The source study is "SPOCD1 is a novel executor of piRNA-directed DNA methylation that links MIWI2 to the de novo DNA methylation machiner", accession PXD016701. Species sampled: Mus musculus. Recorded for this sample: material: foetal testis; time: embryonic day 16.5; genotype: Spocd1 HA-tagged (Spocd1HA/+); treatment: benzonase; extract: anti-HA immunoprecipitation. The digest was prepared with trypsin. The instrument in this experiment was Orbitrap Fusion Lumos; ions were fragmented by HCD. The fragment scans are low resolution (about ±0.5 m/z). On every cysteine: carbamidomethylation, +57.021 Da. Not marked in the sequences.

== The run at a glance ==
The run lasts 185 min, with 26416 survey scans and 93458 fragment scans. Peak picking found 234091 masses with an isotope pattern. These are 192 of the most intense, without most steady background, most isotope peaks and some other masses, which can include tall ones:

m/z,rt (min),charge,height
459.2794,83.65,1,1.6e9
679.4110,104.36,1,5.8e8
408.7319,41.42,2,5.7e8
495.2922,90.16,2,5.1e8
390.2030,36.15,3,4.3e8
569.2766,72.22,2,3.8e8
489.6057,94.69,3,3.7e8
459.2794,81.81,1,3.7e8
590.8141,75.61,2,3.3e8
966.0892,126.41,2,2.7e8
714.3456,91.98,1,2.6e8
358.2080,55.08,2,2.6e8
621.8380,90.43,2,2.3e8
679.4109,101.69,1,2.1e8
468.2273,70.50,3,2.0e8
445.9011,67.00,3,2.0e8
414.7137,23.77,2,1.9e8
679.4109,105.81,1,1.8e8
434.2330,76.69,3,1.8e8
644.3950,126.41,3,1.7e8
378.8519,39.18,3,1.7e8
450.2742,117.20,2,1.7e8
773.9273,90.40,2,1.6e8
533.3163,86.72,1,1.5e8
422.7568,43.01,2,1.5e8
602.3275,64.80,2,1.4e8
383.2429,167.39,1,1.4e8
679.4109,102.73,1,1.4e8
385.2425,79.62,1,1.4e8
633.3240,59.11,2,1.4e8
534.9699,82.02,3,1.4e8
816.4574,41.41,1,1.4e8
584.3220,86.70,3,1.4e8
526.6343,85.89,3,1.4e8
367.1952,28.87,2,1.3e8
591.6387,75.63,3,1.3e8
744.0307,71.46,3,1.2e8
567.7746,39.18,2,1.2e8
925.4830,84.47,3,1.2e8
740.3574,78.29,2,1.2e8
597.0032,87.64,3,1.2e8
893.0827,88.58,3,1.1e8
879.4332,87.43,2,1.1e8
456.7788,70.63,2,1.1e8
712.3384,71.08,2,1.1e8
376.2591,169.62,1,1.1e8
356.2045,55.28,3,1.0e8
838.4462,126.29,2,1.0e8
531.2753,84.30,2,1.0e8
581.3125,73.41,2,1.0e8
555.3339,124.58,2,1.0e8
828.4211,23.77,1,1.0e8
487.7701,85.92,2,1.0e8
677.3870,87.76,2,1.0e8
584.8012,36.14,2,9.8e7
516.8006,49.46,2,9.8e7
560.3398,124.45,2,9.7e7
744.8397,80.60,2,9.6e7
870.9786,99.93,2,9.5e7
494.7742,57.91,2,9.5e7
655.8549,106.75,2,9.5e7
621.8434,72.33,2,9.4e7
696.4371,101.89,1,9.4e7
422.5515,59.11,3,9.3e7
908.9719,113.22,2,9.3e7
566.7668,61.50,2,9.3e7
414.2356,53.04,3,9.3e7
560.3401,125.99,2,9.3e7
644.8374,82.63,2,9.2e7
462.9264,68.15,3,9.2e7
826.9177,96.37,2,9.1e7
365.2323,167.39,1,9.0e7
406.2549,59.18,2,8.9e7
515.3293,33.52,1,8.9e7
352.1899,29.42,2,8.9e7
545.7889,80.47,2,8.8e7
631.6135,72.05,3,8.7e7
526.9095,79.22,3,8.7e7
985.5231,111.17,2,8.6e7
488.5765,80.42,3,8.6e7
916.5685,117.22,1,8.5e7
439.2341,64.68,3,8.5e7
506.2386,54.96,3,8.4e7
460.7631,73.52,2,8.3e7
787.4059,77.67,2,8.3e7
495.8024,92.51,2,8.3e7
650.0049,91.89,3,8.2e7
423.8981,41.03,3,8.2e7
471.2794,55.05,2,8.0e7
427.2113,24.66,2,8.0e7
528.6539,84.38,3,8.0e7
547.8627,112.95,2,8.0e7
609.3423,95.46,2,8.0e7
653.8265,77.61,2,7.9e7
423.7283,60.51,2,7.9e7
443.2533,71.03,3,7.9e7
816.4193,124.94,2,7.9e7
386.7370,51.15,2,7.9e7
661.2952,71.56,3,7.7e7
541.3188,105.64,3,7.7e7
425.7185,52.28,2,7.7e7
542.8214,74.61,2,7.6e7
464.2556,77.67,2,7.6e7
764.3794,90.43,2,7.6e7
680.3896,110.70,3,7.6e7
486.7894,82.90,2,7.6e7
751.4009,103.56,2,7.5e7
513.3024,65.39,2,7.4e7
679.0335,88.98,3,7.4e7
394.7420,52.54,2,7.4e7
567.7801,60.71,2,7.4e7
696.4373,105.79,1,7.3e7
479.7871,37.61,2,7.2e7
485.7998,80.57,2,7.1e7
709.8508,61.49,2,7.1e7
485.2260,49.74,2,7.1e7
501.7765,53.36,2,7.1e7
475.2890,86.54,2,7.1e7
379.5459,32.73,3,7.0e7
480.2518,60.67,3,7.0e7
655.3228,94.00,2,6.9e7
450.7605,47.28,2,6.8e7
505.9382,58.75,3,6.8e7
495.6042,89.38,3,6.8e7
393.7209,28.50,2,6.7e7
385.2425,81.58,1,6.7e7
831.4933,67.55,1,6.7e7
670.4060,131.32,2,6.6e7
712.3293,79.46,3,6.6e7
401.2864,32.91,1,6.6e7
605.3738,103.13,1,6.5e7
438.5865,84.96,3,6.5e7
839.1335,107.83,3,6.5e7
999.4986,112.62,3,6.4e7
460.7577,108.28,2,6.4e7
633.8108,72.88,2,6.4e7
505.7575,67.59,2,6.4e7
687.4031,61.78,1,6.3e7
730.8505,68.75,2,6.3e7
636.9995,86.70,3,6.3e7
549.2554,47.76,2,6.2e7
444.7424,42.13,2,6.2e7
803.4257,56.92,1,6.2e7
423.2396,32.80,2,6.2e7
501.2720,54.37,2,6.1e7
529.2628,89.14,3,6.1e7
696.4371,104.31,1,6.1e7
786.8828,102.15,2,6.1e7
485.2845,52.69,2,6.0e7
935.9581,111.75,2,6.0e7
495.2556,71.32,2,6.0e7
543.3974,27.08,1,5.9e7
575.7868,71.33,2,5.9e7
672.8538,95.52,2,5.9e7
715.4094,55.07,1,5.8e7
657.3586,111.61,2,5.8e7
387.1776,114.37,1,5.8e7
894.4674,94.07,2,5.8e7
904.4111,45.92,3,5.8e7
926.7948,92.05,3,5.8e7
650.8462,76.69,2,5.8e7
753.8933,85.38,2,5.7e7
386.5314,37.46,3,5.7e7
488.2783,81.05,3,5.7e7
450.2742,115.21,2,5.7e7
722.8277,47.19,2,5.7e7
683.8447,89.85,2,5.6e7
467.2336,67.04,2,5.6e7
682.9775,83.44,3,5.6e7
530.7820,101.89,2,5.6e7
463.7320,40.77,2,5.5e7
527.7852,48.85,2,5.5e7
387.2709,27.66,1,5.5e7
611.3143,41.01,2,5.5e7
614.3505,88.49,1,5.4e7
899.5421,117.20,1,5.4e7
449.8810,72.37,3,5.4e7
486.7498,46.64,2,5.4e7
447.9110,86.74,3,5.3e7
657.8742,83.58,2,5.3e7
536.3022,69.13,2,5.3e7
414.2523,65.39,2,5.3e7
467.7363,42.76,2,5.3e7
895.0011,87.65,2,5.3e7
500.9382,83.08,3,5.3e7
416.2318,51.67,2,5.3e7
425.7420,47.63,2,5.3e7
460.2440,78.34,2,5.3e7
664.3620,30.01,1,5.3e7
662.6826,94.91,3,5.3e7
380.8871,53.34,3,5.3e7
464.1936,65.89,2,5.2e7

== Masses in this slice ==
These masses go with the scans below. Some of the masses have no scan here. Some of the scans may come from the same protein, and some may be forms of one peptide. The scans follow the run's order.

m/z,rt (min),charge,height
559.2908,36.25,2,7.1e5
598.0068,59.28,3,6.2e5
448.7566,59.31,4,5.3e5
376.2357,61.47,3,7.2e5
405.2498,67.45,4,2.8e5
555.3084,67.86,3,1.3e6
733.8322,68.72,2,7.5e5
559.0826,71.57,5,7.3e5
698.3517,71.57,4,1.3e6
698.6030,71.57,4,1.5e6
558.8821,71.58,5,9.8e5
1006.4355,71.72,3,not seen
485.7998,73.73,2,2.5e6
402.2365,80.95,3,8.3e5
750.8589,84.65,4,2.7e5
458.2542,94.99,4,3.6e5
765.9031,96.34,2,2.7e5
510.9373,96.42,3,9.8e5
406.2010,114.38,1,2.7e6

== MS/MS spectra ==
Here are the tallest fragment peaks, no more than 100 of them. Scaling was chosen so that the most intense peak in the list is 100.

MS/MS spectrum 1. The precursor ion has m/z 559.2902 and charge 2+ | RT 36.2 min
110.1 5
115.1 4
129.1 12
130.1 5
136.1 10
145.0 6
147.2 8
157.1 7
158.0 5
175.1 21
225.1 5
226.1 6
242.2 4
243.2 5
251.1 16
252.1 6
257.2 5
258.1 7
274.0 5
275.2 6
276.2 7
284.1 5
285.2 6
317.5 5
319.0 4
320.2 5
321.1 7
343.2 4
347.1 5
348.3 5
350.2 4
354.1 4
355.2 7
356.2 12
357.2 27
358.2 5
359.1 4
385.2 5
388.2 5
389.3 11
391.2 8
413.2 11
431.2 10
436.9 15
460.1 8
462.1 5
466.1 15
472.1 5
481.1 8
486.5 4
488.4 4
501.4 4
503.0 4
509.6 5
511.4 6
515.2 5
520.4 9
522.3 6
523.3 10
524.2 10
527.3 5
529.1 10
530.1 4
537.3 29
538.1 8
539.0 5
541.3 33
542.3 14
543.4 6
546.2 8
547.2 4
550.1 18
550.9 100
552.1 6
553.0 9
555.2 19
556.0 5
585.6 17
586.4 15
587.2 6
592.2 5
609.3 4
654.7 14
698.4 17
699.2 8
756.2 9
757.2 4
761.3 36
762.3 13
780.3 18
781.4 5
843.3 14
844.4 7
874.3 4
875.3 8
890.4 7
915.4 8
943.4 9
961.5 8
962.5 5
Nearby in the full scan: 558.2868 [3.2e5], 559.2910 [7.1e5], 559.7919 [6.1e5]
Peaks accounted for: 175.1 -> y1; 466.1 -> y3; 761.3 -> y6; 890.4 -> y7; 961.5 -> y8; 481.1 -> y8(2+); 357.2 -> b3; 555.2 -> b5; 780.3 -> b7; 943.4 -> b8; 157.1 -> y1-H2O; 320.2 -> y2-H2O; 321.1 -> y2-NH3; 546.2 -> y4-NH3; 537.3 -> b5-H2O; 129.1 -> a1; 915.4 -> a8; 136.1 -> imm. Y; 358.2 -> b3 isotope; 556.0 -> b5 isotope; 762.3 -> y6 isotope; 781.4 -> b7 isotope; 962.5 -> y8 isotope
Best candidate: RAEPTPQYR, near certain
Protein: Patatin-like phospholipase domain-containing protein 7 (Pnpla7, A2AJ88)

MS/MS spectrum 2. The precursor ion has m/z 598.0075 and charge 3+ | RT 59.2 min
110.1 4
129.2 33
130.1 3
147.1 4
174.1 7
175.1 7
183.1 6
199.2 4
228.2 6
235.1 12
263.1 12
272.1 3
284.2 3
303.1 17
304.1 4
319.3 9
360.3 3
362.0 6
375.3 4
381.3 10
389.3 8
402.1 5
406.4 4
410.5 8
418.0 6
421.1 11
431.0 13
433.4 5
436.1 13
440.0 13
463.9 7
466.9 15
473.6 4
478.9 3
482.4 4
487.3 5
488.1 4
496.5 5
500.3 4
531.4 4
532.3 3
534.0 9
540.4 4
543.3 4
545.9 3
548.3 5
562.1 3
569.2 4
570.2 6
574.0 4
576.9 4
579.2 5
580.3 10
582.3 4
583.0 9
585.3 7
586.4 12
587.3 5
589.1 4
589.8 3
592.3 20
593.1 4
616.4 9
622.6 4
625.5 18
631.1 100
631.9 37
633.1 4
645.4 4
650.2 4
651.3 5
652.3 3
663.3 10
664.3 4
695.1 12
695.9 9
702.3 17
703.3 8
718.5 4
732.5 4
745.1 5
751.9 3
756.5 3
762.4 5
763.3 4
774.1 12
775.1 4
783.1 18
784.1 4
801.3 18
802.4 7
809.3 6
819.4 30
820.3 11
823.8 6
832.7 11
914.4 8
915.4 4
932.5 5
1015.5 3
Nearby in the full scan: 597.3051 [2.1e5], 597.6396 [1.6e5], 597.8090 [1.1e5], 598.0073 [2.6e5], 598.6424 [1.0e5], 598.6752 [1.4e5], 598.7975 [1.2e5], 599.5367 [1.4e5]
Peaks accounted for: 175.1 -> y1; 531.4 -> y5; 645.4 -> y6; 702.3 -> y7; 801.3 -> y8; 914.4 -> y9; 1015.5 -> y10; 625.5 -> y12(2+); 783.1 -> y15(2+); 832.7 -> y16(2+); 228.2 -> b2; 543.3 -> b5; 440.0 -> b8(2+); 631.1 -> b12(2+); 616.4 -> y12-H2O(2+); 774.1 -> y15-H2O(2+); 592.3 -> prec-H2O(3+); 110.1 -> imm. H; 703.3 -> y7 isotope; 802.4 -> y8 isotope; 915.4 -> y9 isotope
Best candidate: KVTTLPHTLVGNTSAPR, near certain
Protein: Patatin-like phospholipase domain-containing protein 7 (Pnpla7, A2AJ88)

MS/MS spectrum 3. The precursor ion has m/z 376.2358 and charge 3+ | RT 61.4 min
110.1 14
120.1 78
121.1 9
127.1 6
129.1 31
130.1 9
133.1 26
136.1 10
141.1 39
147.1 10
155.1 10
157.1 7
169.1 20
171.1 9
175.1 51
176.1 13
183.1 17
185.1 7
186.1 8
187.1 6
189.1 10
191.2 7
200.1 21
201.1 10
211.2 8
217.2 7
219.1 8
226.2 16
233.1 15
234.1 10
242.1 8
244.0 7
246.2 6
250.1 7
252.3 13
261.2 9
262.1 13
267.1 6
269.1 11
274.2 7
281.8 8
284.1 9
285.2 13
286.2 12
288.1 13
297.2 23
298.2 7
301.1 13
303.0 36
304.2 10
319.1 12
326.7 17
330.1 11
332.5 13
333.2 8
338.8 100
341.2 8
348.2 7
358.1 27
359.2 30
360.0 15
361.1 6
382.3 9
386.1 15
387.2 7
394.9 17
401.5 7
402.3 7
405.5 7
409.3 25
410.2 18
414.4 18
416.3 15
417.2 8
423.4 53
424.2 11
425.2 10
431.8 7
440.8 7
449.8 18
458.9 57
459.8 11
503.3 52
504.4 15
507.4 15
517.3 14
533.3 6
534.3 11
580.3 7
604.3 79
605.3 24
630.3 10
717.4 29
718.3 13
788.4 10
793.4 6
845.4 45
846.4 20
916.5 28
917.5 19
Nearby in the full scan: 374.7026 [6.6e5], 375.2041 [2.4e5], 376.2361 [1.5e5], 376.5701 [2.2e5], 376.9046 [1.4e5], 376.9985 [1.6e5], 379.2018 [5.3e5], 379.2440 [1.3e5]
Peaks accounted for: 175.1 -> y1; 416.3 -> y3; 503.3 -> y4; 252.3 -> y4(2+); 604.3 -> y5; 717.4 -> y6; 359.2 -> y6(2+); 788.4 -> y7; 394.9 -> y7(2+); 845.4 -> y8; 423.4 -> y8(2+); 916.5 -> y9; 458.9 -> y9(2+); 507.4 -> y10(2+); 338.8 -> y10(3+); 262.1 -> b6(2+); 157.1 -> y1-H2O; 285.2 -> y2-H2O; 183.1 -> a2; 303.0 -> y2 or y5(2+); 504.4 -> y4 isotope; 605.3 -> y5 isotope; 718.3 -> y6 isotope; 846.4 -> y8 isotope; 917.5 -> y9 isotope
Best candidate: LPAGALTSIKR, near certain
Protein: Patatin-like phospholipase domain-containing protein 7 (Pnpla7, A2AJ88)

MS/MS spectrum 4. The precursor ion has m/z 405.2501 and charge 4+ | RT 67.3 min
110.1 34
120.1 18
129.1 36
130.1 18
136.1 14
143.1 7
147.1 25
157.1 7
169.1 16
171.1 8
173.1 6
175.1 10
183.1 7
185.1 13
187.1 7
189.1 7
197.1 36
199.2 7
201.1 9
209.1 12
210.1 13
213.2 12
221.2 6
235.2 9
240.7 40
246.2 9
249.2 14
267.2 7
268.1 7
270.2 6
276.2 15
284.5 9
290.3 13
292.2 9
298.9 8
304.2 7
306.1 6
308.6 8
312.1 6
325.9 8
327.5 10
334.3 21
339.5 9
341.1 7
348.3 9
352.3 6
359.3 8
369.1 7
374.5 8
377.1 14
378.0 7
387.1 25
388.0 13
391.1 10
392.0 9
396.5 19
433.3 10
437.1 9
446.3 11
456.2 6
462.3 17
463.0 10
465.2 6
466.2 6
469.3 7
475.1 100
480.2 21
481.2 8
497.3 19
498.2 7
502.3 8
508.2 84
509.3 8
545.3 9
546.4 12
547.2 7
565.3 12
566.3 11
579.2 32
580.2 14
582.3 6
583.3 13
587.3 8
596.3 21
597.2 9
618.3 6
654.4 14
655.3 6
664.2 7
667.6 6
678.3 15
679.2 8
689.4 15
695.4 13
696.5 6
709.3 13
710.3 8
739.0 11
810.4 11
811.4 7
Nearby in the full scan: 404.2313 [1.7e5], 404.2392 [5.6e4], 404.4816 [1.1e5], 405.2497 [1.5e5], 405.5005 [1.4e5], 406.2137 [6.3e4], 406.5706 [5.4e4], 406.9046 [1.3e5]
Peaks accounted for: 147.1 -> y1; 246.2 -> y2; 446.3 -> y4; 583.3 -> y5; 654.4 -> y6; 810.4 -> y8; 462.3 -> y9(2+); 497.3 -> b4; 249.2 -> b4(2+); 596.3 -> b5; 695.4 -> b6; 348.3 -> b6(2+); 433.3 -> b8(2+); 129.1 -> y1-H2O; 267.2 -> b2-H2O; 480.2 -> b4-NH3; 579.2 -> b5-NH3; 110.1 -> imm. H; 481.2 -> b4-NH3 isotope; 498.2 -> b4 isotope; 580.2 -> b5-NH3 isotope; 597.2 -> b5 isotope; 655.3 -> y6 isotope; 696.5 -> b6 isotope; 811.4 -> y8 isotope
Best candidate: KRPDVVLGVAHTVVK, near certain
Protein: Patatin-like phospholipase domain-containing protein 7 (Pnpla7, A2AJ88)

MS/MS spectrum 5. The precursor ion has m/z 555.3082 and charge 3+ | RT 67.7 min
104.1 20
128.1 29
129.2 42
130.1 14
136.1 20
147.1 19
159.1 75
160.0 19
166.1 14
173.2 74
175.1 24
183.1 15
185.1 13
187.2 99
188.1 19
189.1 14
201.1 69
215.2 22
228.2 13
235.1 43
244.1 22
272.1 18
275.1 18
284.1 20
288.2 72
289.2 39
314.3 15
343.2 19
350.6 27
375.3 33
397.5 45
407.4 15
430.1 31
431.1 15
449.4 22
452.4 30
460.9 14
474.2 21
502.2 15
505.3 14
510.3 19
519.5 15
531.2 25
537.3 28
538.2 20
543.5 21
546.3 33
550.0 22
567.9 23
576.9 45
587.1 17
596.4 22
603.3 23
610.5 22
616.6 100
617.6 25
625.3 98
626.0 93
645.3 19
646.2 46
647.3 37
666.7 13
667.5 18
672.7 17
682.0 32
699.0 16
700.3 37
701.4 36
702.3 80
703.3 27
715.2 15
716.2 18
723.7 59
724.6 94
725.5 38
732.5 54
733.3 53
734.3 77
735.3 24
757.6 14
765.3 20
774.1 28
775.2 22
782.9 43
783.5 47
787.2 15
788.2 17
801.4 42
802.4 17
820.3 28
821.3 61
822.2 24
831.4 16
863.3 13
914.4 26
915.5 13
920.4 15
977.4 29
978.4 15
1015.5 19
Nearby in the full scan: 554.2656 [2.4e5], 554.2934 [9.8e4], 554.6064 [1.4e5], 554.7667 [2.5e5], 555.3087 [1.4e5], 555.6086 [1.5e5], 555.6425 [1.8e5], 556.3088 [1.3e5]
Against scan 2, this peptide measures about 128.10 Da lighter. Recurring here: that scan's y5, y6, y7, y8, y9, y10, y12(2+) and y15(2+).
Peaks accounted for: 175.1 -> y1; 272.1 -> y2; 343.2 -> y3; 430.1 -> y4; 531.2 -> y5; 645.3 -> y6; 702.3 -> y7; 801.4 -> y8; 914.4 -> y9; 1015.5 -> y10; 576.9 -> y11(2+); 625.3 -> y12(2+); 682.0 -> y13(2+); 732.5 -> y14(2+); 782.9 -> y15(2+); 201.1 -> b2; 510.3 -> b10(2+); 183.1 -> b2-H2O; 284.1 -> b3-H2O; 173.2 -> a2; 703.3 -> y7 isotope; 802.4 -> y8 isotope; 915.5 -> y9 isotope
Best candidate: VTTLPHTLVGNTSAPR, near certain
Protein: Patatin-like phospholipase domain-containing protein 7 (Pnpla7, A2AJ88)

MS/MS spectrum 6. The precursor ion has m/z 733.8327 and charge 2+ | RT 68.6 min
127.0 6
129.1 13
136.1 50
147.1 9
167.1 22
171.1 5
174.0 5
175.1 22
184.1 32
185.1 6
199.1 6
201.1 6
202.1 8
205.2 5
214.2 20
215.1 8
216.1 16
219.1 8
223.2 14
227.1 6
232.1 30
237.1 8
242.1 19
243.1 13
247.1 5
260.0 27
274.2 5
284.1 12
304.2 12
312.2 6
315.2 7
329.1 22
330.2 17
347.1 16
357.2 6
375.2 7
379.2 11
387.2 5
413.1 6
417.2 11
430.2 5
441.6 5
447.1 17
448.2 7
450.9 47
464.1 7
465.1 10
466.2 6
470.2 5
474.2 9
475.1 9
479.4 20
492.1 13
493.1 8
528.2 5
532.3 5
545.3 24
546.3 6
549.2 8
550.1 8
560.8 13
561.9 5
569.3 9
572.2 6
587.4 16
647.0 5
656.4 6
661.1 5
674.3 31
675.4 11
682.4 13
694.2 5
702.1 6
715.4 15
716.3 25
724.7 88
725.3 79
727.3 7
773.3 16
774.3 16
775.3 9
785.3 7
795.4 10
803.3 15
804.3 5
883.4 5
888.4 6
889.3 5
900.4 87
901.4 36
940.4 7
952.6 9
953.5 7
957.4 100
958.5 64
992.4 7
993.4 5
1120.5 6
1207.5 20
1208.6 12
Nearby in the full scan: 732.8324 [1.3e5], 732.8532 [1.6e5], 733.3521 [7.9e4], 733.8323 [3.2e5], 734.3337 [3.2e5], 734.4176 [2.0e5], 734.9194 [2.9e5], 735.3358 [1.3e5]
Peaks accounted for: 175.1 -> y1; 304.2 -> y2; 417.2 -> y3; 545.3 -> y4; 674.3 -> y5; 803.3 -> y6; 900.4 -> y7; 450.9 -> y7(2+); 957.4 -> y8; 479.4 -> y8(2+); 1120.5 -> y9; 560.8 -> y9(2+); 1207.5 -> y10; 260.0 -> b2; 347.1 -> b3; 528.2 -> y4-NH3; 785.3 -> y6-H2O; 883.4 -> y7-NH3; 940.4 -> y8-NH3; 242.1 -> b2-H2O; 329.1 -> b3-H2O; 492.1 -> b4-H2O; 549.2 -> b5-H2O; 232.1 -> a2; 724.7 -> prec-H2O(2+); 136.1 -> imm. Y; 546.3 -> y4 isotope; 675.4 -> y5 isotope; 804.3 -> y6 isotope; 901.4 -> y7 isotope; 958.5 -> y8 isotope; 1208.6 -> y10 isotope
Best candidate: QMSYGPEEQLER, near certain
Protein: Patatin-like phospholipase domain-containing protein 7 (Pnpla7, A2AJ88)

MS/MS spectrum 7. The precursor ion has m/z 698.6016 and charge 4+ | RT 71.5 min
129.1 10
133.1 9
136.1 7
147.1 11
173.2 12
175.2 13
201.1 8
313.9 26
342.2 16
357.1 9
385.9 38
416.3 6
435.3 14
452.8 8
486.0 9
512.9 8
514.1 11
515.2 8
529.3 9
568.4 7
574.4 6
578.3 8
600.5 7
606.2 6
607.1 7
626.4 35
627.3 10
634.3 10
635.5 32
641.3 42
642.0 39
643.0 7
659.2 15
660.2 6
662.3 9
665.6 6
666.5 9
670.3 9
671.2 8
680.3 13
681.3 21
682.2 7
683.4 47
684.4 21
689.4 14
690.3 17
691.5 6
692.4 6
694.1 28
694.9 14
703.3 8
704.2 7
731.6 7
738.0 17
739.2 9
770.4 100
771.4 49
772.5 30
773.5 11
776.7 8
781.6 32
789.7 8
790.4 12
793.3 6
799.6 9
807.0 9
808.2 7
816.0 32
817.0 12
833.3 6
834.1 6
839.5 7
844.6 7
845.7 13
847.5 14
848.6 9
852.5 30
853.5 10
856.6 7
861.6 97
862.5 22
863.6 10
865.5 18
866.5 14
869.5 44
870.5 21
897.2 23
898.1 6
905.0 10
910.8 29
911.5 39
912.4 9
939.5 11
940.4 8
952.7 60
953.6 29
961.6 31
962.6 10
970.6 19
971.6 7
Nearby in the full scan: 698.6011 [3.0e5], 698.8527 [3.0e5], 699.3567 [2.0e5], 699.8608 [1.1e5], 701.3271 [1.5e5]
Peaks accounted for: 175.2 -> y1; 416.3 -> y3; 529.3 -> y4; 626.4 -> y5; 313.9 -> y5(2+); 683.4 -> y6; 342.2 -> y6(2+); 770.4 -> y7; 385.9 -> y7(2+); 869.5 -> y8; 435.3 -> y8(2+); 970.6 -> y9; 486.0 -> y9(2+); 799.6 -> y15(2+); 201.1 -> b2; 357.1 -> b3; 670.3 -> b6; 452.8 -> b8(2+); 738.0 -> b14(2+); 781.6 -> b15(2+); 861.6 -> b16(2+); 910.8 -> b17(2+); 961.6 -> b18(2+); 641.3 -> b18(3+); 173.2 -> a2; 852.5 -> b16-H2O(2+) or y8-NH3; 627.3 -> y5 isotope; 684.4 -> y6 isotope; 771.4 -> y7 isotope; 870.5 -> y8 isotope; 971.6 -> y9 isotope
Best candidate: SLRPSEFSSSDHGSSCVTVSGPLLKR selected as M+1, near certain
Protein: Patatin-like phospholipase domain-containing protein 7 (Pnpla7, A2AJ88)

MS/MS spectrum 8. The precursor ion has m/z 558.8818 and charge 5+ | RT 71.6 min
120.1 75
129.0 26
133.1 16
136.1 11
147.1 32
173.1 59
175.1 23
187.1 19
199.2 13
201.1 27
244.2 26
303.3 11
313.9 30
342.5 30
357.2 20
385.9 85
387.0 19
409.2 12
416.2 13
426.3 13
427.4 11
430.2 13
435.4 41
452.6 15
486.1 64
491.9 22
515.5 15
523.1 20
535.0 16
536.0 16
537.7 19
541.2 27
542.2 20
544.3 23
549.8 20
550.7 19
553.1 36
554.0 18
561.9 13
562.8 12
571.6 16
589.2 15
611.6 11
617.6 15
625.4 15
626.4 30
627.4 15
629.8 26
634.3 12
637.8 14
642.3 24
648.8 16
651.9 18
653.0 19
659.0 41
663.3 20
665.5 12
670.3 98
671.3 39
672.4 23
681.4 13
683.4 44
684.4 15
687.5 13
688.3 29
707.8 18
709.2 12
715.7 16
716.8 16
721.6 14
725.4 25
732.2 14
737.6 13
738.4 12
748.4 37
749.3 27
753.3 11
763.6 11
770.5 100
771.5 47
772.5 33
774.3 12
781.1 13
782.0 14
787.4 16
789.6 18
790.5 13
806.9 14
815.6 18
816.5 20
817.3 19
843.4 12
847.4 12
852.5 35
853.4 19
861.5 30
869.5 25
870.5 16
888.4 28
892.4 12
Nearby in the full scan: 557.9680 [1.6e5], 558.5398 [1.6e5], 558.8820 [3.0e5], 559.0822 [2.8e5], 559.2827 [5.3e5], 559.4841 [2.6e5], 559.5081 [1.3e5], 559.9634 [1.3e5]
Peaks accounted for: 175.1 -> y1; 303.3 -> y2; 416.2 -> y3; 626.4 -> y5; 313.9 -> y5(2+); 683.4 -> y6; 342.5 -> y6(2+); 770.5 -> y7; 385.9 -> y7(2+); 869.5 -> y8; 435.4 -> y8(2+); 201.1 -> b2; 357.2 -> b3; 541.2 -> b5; 670.3 -> b6; 861.5 -> b16(2+); 173.1 -> a2; 659.0 -> y12(2+) or y19(3+); 852.5 -> b16-H2O(2+) or y8-NH3; 120.1 -> imm. F; 627.4 -> y5 isotope; 671.3 -> b6 isotope; 684.4 -> y6 isotope; 771.5 -> y7 isotope; 870.5 -> y8 isotope
Best candidate: SLRPSEFSSSDHGSSCVTVSGPLLKR, near certain
Protein: Patatin-like phospholipase domain-containing protein 7 (Pnpla7, A2AJ88)

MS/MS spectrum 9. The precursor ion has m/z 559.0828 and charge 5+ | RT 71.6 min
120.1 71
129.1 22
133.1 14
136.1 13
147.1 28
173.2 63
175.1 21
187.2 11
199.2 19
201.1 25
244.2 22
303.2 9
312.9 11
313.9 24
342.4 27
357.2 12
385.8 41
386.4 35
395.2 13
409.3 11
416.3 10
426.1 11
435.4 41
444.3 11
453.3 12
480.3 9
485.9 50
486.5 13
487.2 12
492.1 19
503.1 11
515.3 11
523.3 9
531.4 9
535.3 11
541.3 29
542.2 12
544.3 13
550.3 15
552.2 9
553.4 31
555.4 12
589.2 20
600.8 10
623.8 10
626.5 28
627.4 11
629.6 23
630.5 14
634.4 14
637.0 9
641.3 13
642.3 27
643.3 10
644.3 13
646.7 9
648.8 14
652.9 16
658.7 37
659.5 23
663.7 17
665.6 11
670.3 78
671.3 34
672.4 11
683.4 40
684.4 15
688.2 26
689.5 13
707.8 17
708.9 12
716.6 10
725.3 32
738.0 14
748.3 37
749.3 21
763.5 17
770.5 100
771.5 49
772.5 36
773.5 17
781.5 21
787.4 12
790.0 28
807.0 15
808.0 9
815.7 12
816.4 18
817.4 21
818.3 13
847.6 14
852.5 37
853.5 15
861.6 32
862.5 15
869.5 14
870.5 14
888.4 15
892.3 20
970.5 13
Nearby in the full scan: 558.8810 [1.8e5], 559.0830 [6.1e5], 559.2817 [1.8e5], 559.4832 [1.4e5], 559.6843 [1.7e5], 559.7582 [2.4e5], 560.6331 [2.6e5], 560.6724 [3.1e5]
Peaks accounted for: 175.1 -> y1; 303.2 -> y2; 416.3 -> y3; 626.5 -> y5; 683.4 -> y6; 770.5 -> y7; 385.8 -> y7(2+); 869.5 -> y8; 435.4 -> y8(2+); 485.9 -> y9(2+); 201.1 -> b2; 357.2 -> b3; 541.3 -> b5; 670.3 -> b6; 817.4 -> b7; 409.3 -> b7(2+); 738.0 -> b14(2+); 781.5 -> b15(2+); 861.6 -> b16(2+); 523.3 -> b5-H2O; 173.2 -> a2; 658.7 -> y19(3+) or y12(2+); 852.5 -> b16-H2O(2+) or y8-NH3; 120.1 -> imm. F; 542.2 -> b5 isotope; 627.4 -> y5 isotope; 671.3 -> b6 isotope; 684.4 -> y6 isotope; 771.5 -> y7 isotope; 818.3 -> b7 isotope
Best candidate: SLRPSEFSSSDHGSSCVTVSGPLLKR selected as M+1, near certain
Protein: Patatin-like phospholipase domain-containing protein 7 (Pnpla7, A2AJ88)

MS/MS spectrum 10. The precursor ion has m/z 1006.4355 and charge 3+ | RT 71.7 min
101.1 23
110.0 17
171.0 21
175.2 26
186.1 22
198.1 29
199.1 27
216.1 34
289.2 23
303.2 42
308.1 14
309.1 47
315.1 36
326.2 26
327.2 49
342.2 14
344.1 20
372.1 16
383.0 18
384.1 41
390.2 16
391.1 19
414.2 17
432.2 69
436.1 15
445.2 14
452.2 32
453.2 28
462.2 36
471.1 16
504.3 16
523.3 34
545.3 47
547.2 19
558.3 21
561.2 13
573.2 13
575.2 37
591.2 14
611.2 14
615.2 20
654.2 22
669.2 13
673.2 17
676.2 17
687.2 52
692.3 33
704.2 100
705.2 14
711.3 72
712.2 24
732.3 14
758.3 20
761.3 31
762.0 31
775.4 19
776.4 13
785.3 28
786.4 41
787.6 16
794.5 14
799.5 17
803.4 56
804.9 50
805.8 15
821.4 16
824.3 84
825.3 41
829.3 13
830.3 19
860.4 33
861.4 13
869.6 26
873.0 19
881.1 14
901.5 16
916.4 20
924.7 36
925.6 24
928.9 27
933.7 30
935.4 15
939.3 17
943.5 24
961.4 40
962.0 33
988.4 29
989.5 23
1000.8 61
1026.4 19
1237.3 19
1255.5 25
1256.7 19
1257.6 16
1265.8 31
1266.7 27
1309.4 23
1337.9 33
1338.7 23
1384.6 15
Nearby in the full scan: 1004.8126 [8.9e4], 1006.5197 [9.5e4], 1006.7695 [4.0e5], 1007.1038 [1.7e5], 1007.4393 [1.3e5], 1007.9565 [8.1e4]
Peaks accounted for: 175.2 -> y1; 289.2 -> y2; 452.2 -> y3; 523.3 -> y4; 654.2 -> y5; 711.3 -> y6; 824.3 -> y7; 939.3 -> y8; 1026.4 -> y9; 1255.5 -> y12; 1384.6 -> y13; 761.3 -> y14(2+); 804.9 -> y15(2+); 869.6 -> y16(2+); 933.7 -> y17(2+); 758.3 -> y21(3+); 1237.3 -> y23(2+); 1265.8 -> y24(2+); 1309.4 -> y25(2+); 1337.9 -> y26(2+); 216.1 -> b2; 344.1 -> b3; 545.3 -> b6; 198.1 -> b2-H2O; 326.2 -> b3-H2O; 327.2 -> b3-NH3; 384.1 -> b4-NH3; 829.3 -> b9-H2O; 830.3 -> b9-NH3; 916.4 -> b10-H2O; 988.4 -> b11-NH3; 901.5 -> b18-H2O(2+); 101.1 -> a1; 873.0 -> b17-H2O(2+) or y25(3+); 1000.8 -> prec-H2O(3+); 110.0 -> imm. H; 712.2 -> y6 isotope; 825.3 -> y7 isotope
Best candidate: QSQGSGSNTSAFQESHEGATSDLGMAYNR, near certain
Protein: Patatin-like phospholipase domain-containing protein 7 (Pnpla7, A2AJ88)

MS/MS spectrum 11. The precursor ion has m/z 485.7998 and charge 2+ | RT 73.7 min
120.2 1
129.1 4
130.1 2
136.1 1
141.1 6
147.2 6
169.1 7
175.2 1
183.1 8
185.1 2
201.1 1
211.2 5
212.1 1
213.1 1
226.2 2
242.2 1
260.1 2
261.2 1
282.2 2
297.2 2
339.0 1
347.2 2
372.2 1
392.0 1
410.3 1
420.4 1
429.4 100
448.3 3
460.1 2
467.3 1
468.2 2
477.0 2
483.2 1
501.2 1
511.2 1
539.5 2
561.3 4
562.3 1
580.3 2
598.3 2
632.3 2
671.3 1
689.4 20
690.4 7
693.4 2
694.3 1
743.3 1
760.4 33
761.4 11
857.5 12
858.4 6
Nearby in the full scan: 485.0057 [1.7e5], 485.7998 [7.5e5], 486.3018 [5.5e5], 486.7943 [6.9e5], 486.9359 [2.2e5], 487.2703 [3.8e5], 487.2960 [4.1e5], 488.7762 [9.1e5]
Compared with scan 3, this peptide measures about 156.10 Da lighter. Moved by the same mass: that scan's y3 to 260.1 (y2 here), y4 to 347.2 (y3 here), y5 to 448.3 (y4 here), y6 to 561.3 (y5 here), y7 to 632.3 (y6 here).
Peaks accounted for: 147.2 -> y1; 260.1 -> y2; 347.2 -> y3; 448.3 -> y4; 561.3 -> y5; 632.3 -> y6; 689.4 -> y7; 760.4 -> y8; 857.5 -> y9; 429.4 -> y9(2+); 211.2 -> b2; 282.2 -> b3; 129.1 -> y1-H2O; 693.4 -> b8-H2O; 183.1 -> a2; 562.3 -> y5 isotope; 690.4 -> y7 isotope; 694.3 -> b8-H2O isotope; 761.4 -> y8 isotope; 858.4 -> y9 isotope
Best candidate: LPAGALTSIK, near certain
Protein: Patatin-like phospholipase domain-containing protein 7 (Pnpla7, A2AJ88)

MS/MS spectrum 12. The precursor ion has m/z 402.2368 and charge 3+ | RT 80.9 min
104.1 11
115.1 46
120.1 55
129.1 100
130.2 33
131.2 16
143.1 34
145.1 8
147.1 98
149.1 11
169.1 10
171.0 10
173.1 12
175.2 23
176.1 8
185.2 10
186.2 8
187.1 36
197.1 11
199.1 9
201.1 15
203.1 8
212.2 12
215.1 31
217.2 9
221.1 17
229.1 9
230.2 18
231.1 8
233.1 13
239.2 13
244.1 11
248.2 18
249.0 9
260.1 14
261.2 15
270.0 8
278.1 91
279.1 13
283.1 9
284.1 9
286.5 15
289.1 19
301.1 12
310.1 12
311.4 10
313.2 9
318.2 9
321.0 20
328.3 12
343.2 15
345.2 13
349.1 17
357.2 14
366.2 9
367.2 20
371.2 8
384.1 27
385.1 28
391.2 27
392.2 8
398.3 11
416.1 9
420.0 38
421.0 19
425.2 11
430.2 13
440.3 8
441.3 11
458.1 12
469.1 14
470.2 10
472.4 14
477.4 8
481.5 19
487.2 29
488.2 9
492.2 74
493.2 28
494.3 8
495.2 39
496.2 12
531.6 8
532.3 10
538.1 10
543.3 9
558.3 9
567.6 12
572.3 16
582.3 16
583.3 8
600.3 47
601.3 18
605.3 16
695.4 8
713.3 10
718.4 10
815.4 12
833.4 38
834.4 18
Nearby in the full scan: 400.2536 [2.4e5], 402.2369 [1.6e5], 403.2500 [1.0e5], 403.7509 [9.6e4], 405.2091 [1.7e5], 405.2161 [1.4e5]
Peaks accounted for: 147.1 -> y1; 278.1 -> y2; 391.2 -> y3; 492.2 -> y4; 605.3 -> y5; 718.4 -> y6; 833.4 -> y7; 481.5 -> y8(2+); 143.1 -> b2; 187.1 -> b4(2+); 487.2 -> b5; 600.3 -> b6; 713.3 -> b7; 357.2 -> b7(2+); 129.1 -> y1-H2O; 260.1 -> y2-H2O; 115.1 -> a2; 244.1 -> b3 or b5(2+); 104.1 -> imm. M; 392.2 -> y3 isotope; 488.2 -> b5 isotope; 493.2 -> y4 isotope; 601.3 -> b6 isotope; 834.4 -> y7 isotope
Best candidate: AATKDLLTLMK, near certain
Protein: Patatin-like phospholipase domain-containing protein 7 (Pnpla7, A2AJ88)

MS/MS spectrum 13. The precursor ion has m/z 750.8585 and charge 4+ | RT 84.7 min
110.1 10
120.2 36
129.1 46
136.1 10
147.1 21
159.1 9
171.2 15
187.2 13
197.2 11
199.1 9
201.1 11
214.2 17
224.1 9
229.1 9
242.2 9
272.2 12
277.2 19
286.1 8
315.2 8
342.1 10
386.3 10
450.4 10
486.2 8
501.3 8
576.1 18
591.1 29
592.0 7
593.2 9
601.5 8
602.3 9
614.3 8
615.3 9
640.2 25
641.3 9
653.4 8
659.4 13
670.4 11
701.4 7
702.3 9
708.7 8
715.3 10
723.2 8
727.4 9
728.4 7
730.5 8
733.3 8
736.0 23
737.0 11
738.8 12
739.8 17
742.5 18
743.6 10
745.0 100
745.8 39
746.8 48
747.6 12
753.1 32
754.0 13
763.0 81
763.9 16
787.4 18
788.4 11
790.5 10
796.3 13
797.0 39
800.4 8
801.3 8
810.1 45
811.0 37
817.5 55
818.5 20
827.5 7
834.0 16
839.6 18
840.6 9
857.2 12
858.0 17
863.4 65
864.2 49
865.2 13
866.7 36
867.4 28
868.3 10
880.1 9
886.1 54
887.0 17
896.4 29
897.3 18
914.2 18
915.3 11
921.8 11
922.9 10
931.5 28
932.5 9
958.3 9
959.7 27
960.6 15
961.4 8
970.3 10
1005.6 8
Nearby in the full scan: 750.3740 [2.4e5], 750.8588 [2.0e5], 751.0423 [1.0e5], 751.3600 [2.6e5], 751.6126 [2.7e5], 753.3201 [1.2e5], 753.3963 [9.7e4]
Peaks accounted for: 147.1 -> y1; 593.2 -> y6; 736.0 -> y13(2+); 817.5 -> y14(2+); 886.1 -> y15(2+); 959.7 -> y16(2+); 701.4 -> y18(3+); 730.5 -> y19(3+); 763.0 -> y20(3+); 863.4 -> y23(3+); 315.2 -> b3; 614.3 -> b6; 715.3 -> b7; 450.4 -> b9(2+); 129.1 -> y1-H2O; 187.2 -> y2-NH3; 800.4 -> b15-H2O(2+); 110.1 -> imm. H; 120.2 -> imm. F; 136.1 -> imm. Y
Best candidate: KSVVAETPSAIFHYSENFRDETGACGK, near certain
Protein: Patatin-like phospholipase domain-containing protein 7 (Pnpla7, A2AJ88)

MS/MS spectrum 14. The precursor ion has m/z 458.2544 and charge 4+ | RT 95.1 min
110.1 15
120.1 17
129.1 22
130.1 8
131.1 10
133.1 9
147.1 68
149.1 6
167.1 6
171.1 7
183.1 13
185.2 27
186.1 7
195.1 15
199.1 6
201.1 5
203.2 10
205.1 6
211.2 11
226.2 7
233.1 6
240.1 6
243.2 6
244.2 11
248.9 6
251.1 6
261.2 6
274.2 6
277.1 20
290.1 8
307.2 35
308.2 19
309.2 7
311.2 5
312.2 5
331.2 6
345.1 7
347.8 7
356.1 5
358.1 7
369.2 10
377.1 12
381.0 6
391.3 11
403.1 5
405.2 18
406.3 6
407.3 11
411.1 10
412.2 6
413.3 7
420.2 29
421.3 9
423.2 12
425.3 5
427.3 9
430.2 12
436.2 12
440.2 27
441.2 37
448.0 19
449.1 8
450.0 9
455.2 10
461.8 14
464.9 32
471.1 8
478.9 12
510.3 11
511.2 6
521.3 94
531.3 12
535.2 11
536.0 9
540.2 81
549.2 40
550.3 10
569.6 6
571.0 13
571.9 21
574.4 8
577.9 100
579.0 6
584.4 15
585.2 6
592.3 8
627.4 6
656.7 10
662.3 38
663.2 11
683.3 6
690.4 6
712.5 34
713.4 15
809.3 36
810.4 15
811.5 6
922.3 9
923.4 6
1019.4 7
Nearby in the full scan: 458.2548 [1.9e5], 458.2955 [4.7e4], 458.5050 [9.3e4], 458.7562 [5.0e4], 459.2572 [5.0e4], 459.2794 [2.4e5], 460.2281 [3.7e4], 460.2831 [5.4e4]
Peaks accounted for: 147.1 -> y1; 307.2 -> y2; 420.2 -> y3; 549.2 -> y4; 662.3 -> y5; 405.2 -> y6(2+); 922.3 -> y7; 461.8 -> y7(2+); 1019.4 -> y8; 510.3 -> y8(2+); 574.4 -> y9(2+); 712.5 -> y11(2+); 521.3 -> y12(3+); 540.2 -> y13(3+); 577.9 -> y14(3+); 407.3 -> b4; 683.3 -> b6; 531.3 -> y4-H2O; 195.1 -> b2-H2O; 185.2 -> a2; 809.3 -> y6 or y13(2+); 110.1 -> imm. H; 120.1 -> imm. F; 421.3 -> y3 isotope; 550.3 -> y4 isotope; 663.2 -> y5 isotope; 923.4 -> y7 isotope
Best candidate: VLGHFEKPLFLELCK, near certain
Protein: Patatin-like phospholipase domain-containing protein 7 (Pnpla7, A2AJ88)

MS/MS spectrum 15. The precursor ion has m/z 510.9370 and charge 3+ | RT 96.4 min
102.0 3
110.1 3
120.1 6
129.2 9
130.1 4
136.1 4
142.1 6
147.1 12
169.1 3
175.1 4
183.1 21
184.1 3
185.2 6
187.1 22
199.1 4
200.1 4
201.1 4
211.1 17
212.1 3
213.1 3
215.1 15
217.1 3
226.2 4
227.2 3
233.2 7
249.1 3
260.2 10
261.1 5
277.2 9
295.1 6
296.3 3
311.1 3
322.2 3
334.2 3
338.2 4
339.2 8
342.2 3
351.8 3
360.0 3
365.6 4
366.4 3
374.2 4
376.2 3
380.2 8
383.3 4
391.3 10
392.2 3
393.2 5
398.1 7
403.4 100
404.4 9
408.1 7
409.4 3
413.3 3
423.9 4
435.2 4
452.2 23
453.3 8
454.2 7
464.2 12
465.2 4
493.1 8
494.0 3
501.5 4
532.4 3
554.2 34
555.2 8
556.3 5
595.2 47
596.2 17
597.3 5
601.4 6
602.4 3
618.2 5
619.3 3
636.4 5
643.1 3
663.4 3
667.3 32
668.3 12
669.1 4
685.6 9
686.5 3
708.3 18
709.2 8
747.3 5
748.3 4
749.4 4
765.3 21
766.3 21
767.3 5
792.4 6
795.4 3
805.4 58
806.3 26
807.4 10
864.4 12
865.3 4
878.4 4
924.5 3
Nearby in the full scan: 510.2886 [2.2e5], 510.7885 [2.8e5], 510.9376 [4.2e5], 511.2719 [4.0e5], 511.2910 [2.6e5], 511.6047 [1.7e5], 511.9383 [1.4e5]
Peaks accounted for: 147.1 -> y1; 260.2 -> y2; 391.3 -> y3; 554.2 -> y4; 667.3 -> y5; 339.2 -> b3; 452.2 -> b4; 765.3 -> b7; 864.4 -> b8; 435.2 -> b4-NH3; 311.1 -> a3; 136.1 -> imm. Y; 392.2 -> y3 isotope; 453.3 -> b4 isotope; 555.2 -> y4 isotope; 668.3 -> y5 isotope; 865.3 -> b8 isotope
Best candidate: NSHLPSEVLYMLK, near certain
Protein: Patatin-like phospholipase domain-containing protein 7 (Pnpla7, A2AJ88) (or a close relative)

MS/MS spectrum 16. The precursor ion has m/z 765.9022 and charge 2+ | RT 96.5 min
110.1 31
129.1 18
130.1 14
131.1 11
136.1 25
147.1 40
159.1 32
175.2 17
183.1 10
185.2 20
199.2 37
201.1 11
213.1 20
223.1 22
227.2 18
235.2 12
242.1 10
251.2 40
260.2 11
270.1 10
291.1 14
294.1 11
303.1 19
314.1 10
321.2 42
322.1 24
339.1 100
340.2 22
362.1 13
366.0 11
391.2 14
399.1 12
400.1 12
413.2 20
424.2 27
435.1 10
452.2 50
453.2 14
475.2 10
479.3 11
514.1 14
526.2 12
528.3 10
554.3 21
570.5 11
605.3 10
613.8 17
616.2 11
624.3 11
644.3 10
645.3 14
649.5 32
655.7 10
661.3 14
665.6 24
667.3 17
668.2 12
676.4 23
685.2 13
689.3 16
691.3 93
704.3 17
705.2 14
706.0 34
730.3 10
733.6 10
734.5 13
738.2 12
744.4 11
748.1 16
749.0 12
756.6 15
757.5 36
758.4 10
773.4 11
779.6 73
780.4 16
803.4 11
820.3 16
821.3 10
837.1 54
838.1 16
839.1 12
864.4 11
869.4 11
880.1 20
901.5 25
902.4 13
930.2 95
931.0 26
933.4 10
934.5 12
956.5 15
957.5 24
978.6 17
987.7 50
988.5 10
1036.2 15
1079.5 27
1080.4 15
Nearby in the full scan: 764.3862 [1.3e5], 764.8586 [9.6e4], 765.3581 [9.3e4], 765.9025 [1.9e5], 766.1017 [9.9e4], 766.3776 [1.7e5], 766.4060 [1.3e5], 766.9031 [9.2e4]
The same neutral mass as scan 15, at another charge and at about the same time. The peaks in common include scan 15's b3, b4, b8, y1, y2, y3, y4 and y5.
Peaks accounted for: 147.1 -> y1; 260.2 -> y2; 391.2 -> y3; 554.3 -> y4; 667.3 -> y5; 1079.5 -> y9; 339.1 -> b3; 452.2 -> b4; 864.4 -> b8; 129.1 -> y1-H2O; 649.5 -> y5-H2O; 185.2 -> b2-NH3; 321.2 -> b3-H2O; 435.1 -> b4-NH3; 424.2 -> a4; 110.1 -> imm. H; 136.1 -> imm. Y; 453.2 -> b4 isotope; 1080.4 -> y9 isotope
Best candidate: NSHLPSEVLYMLK, near certain
Protein: Patatin-like phospholipase domain-containing protein 7 (Pnpla7, A2AJ88) (or a close relative)

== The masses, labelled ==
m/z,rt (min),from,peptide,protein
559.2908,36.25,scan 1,RAEPTPQYR,Pnpla7
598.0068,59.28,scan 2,KVTTLPHTLVGNTSAPR,Pnpla7
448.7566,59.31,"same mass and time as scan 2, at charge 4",KVTTLPHTLVGNTSAPR,Pnpla7
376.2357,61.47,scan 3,LPAGALTSIKR,Pnpla7
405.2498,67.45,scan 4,KRPDVVLGVAHTVVK,Pnpla7
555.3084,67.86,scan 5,VTTLPHTLVGNTSAPR,Pnpla7
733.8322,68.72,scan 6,QMSYGPEEQLER,Pnpla7
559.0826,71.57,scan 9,SLRPSEFSSSDHGSSCVTVSGPLLKR selected as M+1,Pnpla7
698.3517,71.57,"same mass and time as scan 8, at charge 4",SLRPSEFSSSDHGSSCVTVSGPLLKR,Pnpla7
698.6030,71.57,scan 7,SLRPSEFSSSDHGSSCVTVSGPLLKR selected as M+1,Pnpla7
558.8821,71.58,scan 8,SLRPSEFSSSDHGSSCVTVSGPLLKR,Pnpla7
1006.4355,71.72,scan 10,QSQGSGSNTSAFQESHEGATSDLGMAYNR,Pnpla7
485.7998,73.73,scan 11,LPAGALTSIK,Pnpla7
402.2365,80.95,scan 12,AATKDLLTLMK,Pnpla7
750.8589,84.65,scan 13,KSVVAETPSAIFHYSENFRDETGACGK,Pnpla7
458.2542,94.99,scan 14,VLGHFEKPLFLELCK,Pnpla7
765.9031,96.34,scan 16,NSHLPSEVLYMLK,Pnpla7 (or a close relative)
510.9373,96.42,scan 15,NSHLPSEVLYMLK,Pnpla7 (or a close relative)
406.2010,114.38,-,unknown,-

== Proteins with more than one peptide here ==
- Scans 1, 2, 3, 4, 5, 6, 7, 8, 9, 10, 11, 12, 13, 14, 15 and 16: 13 peptides of Patatin-like phospholipase domain-containing protein 7 (Pnpla7, A2AJ88). These scans cover residues 66-74, 91-107, 154-166, 170-184, 339-376, 394-422, 443-469, 476-486, 587-601 and 692-702 of its 1352 residues. 1 of the peptides could also come from a close relative.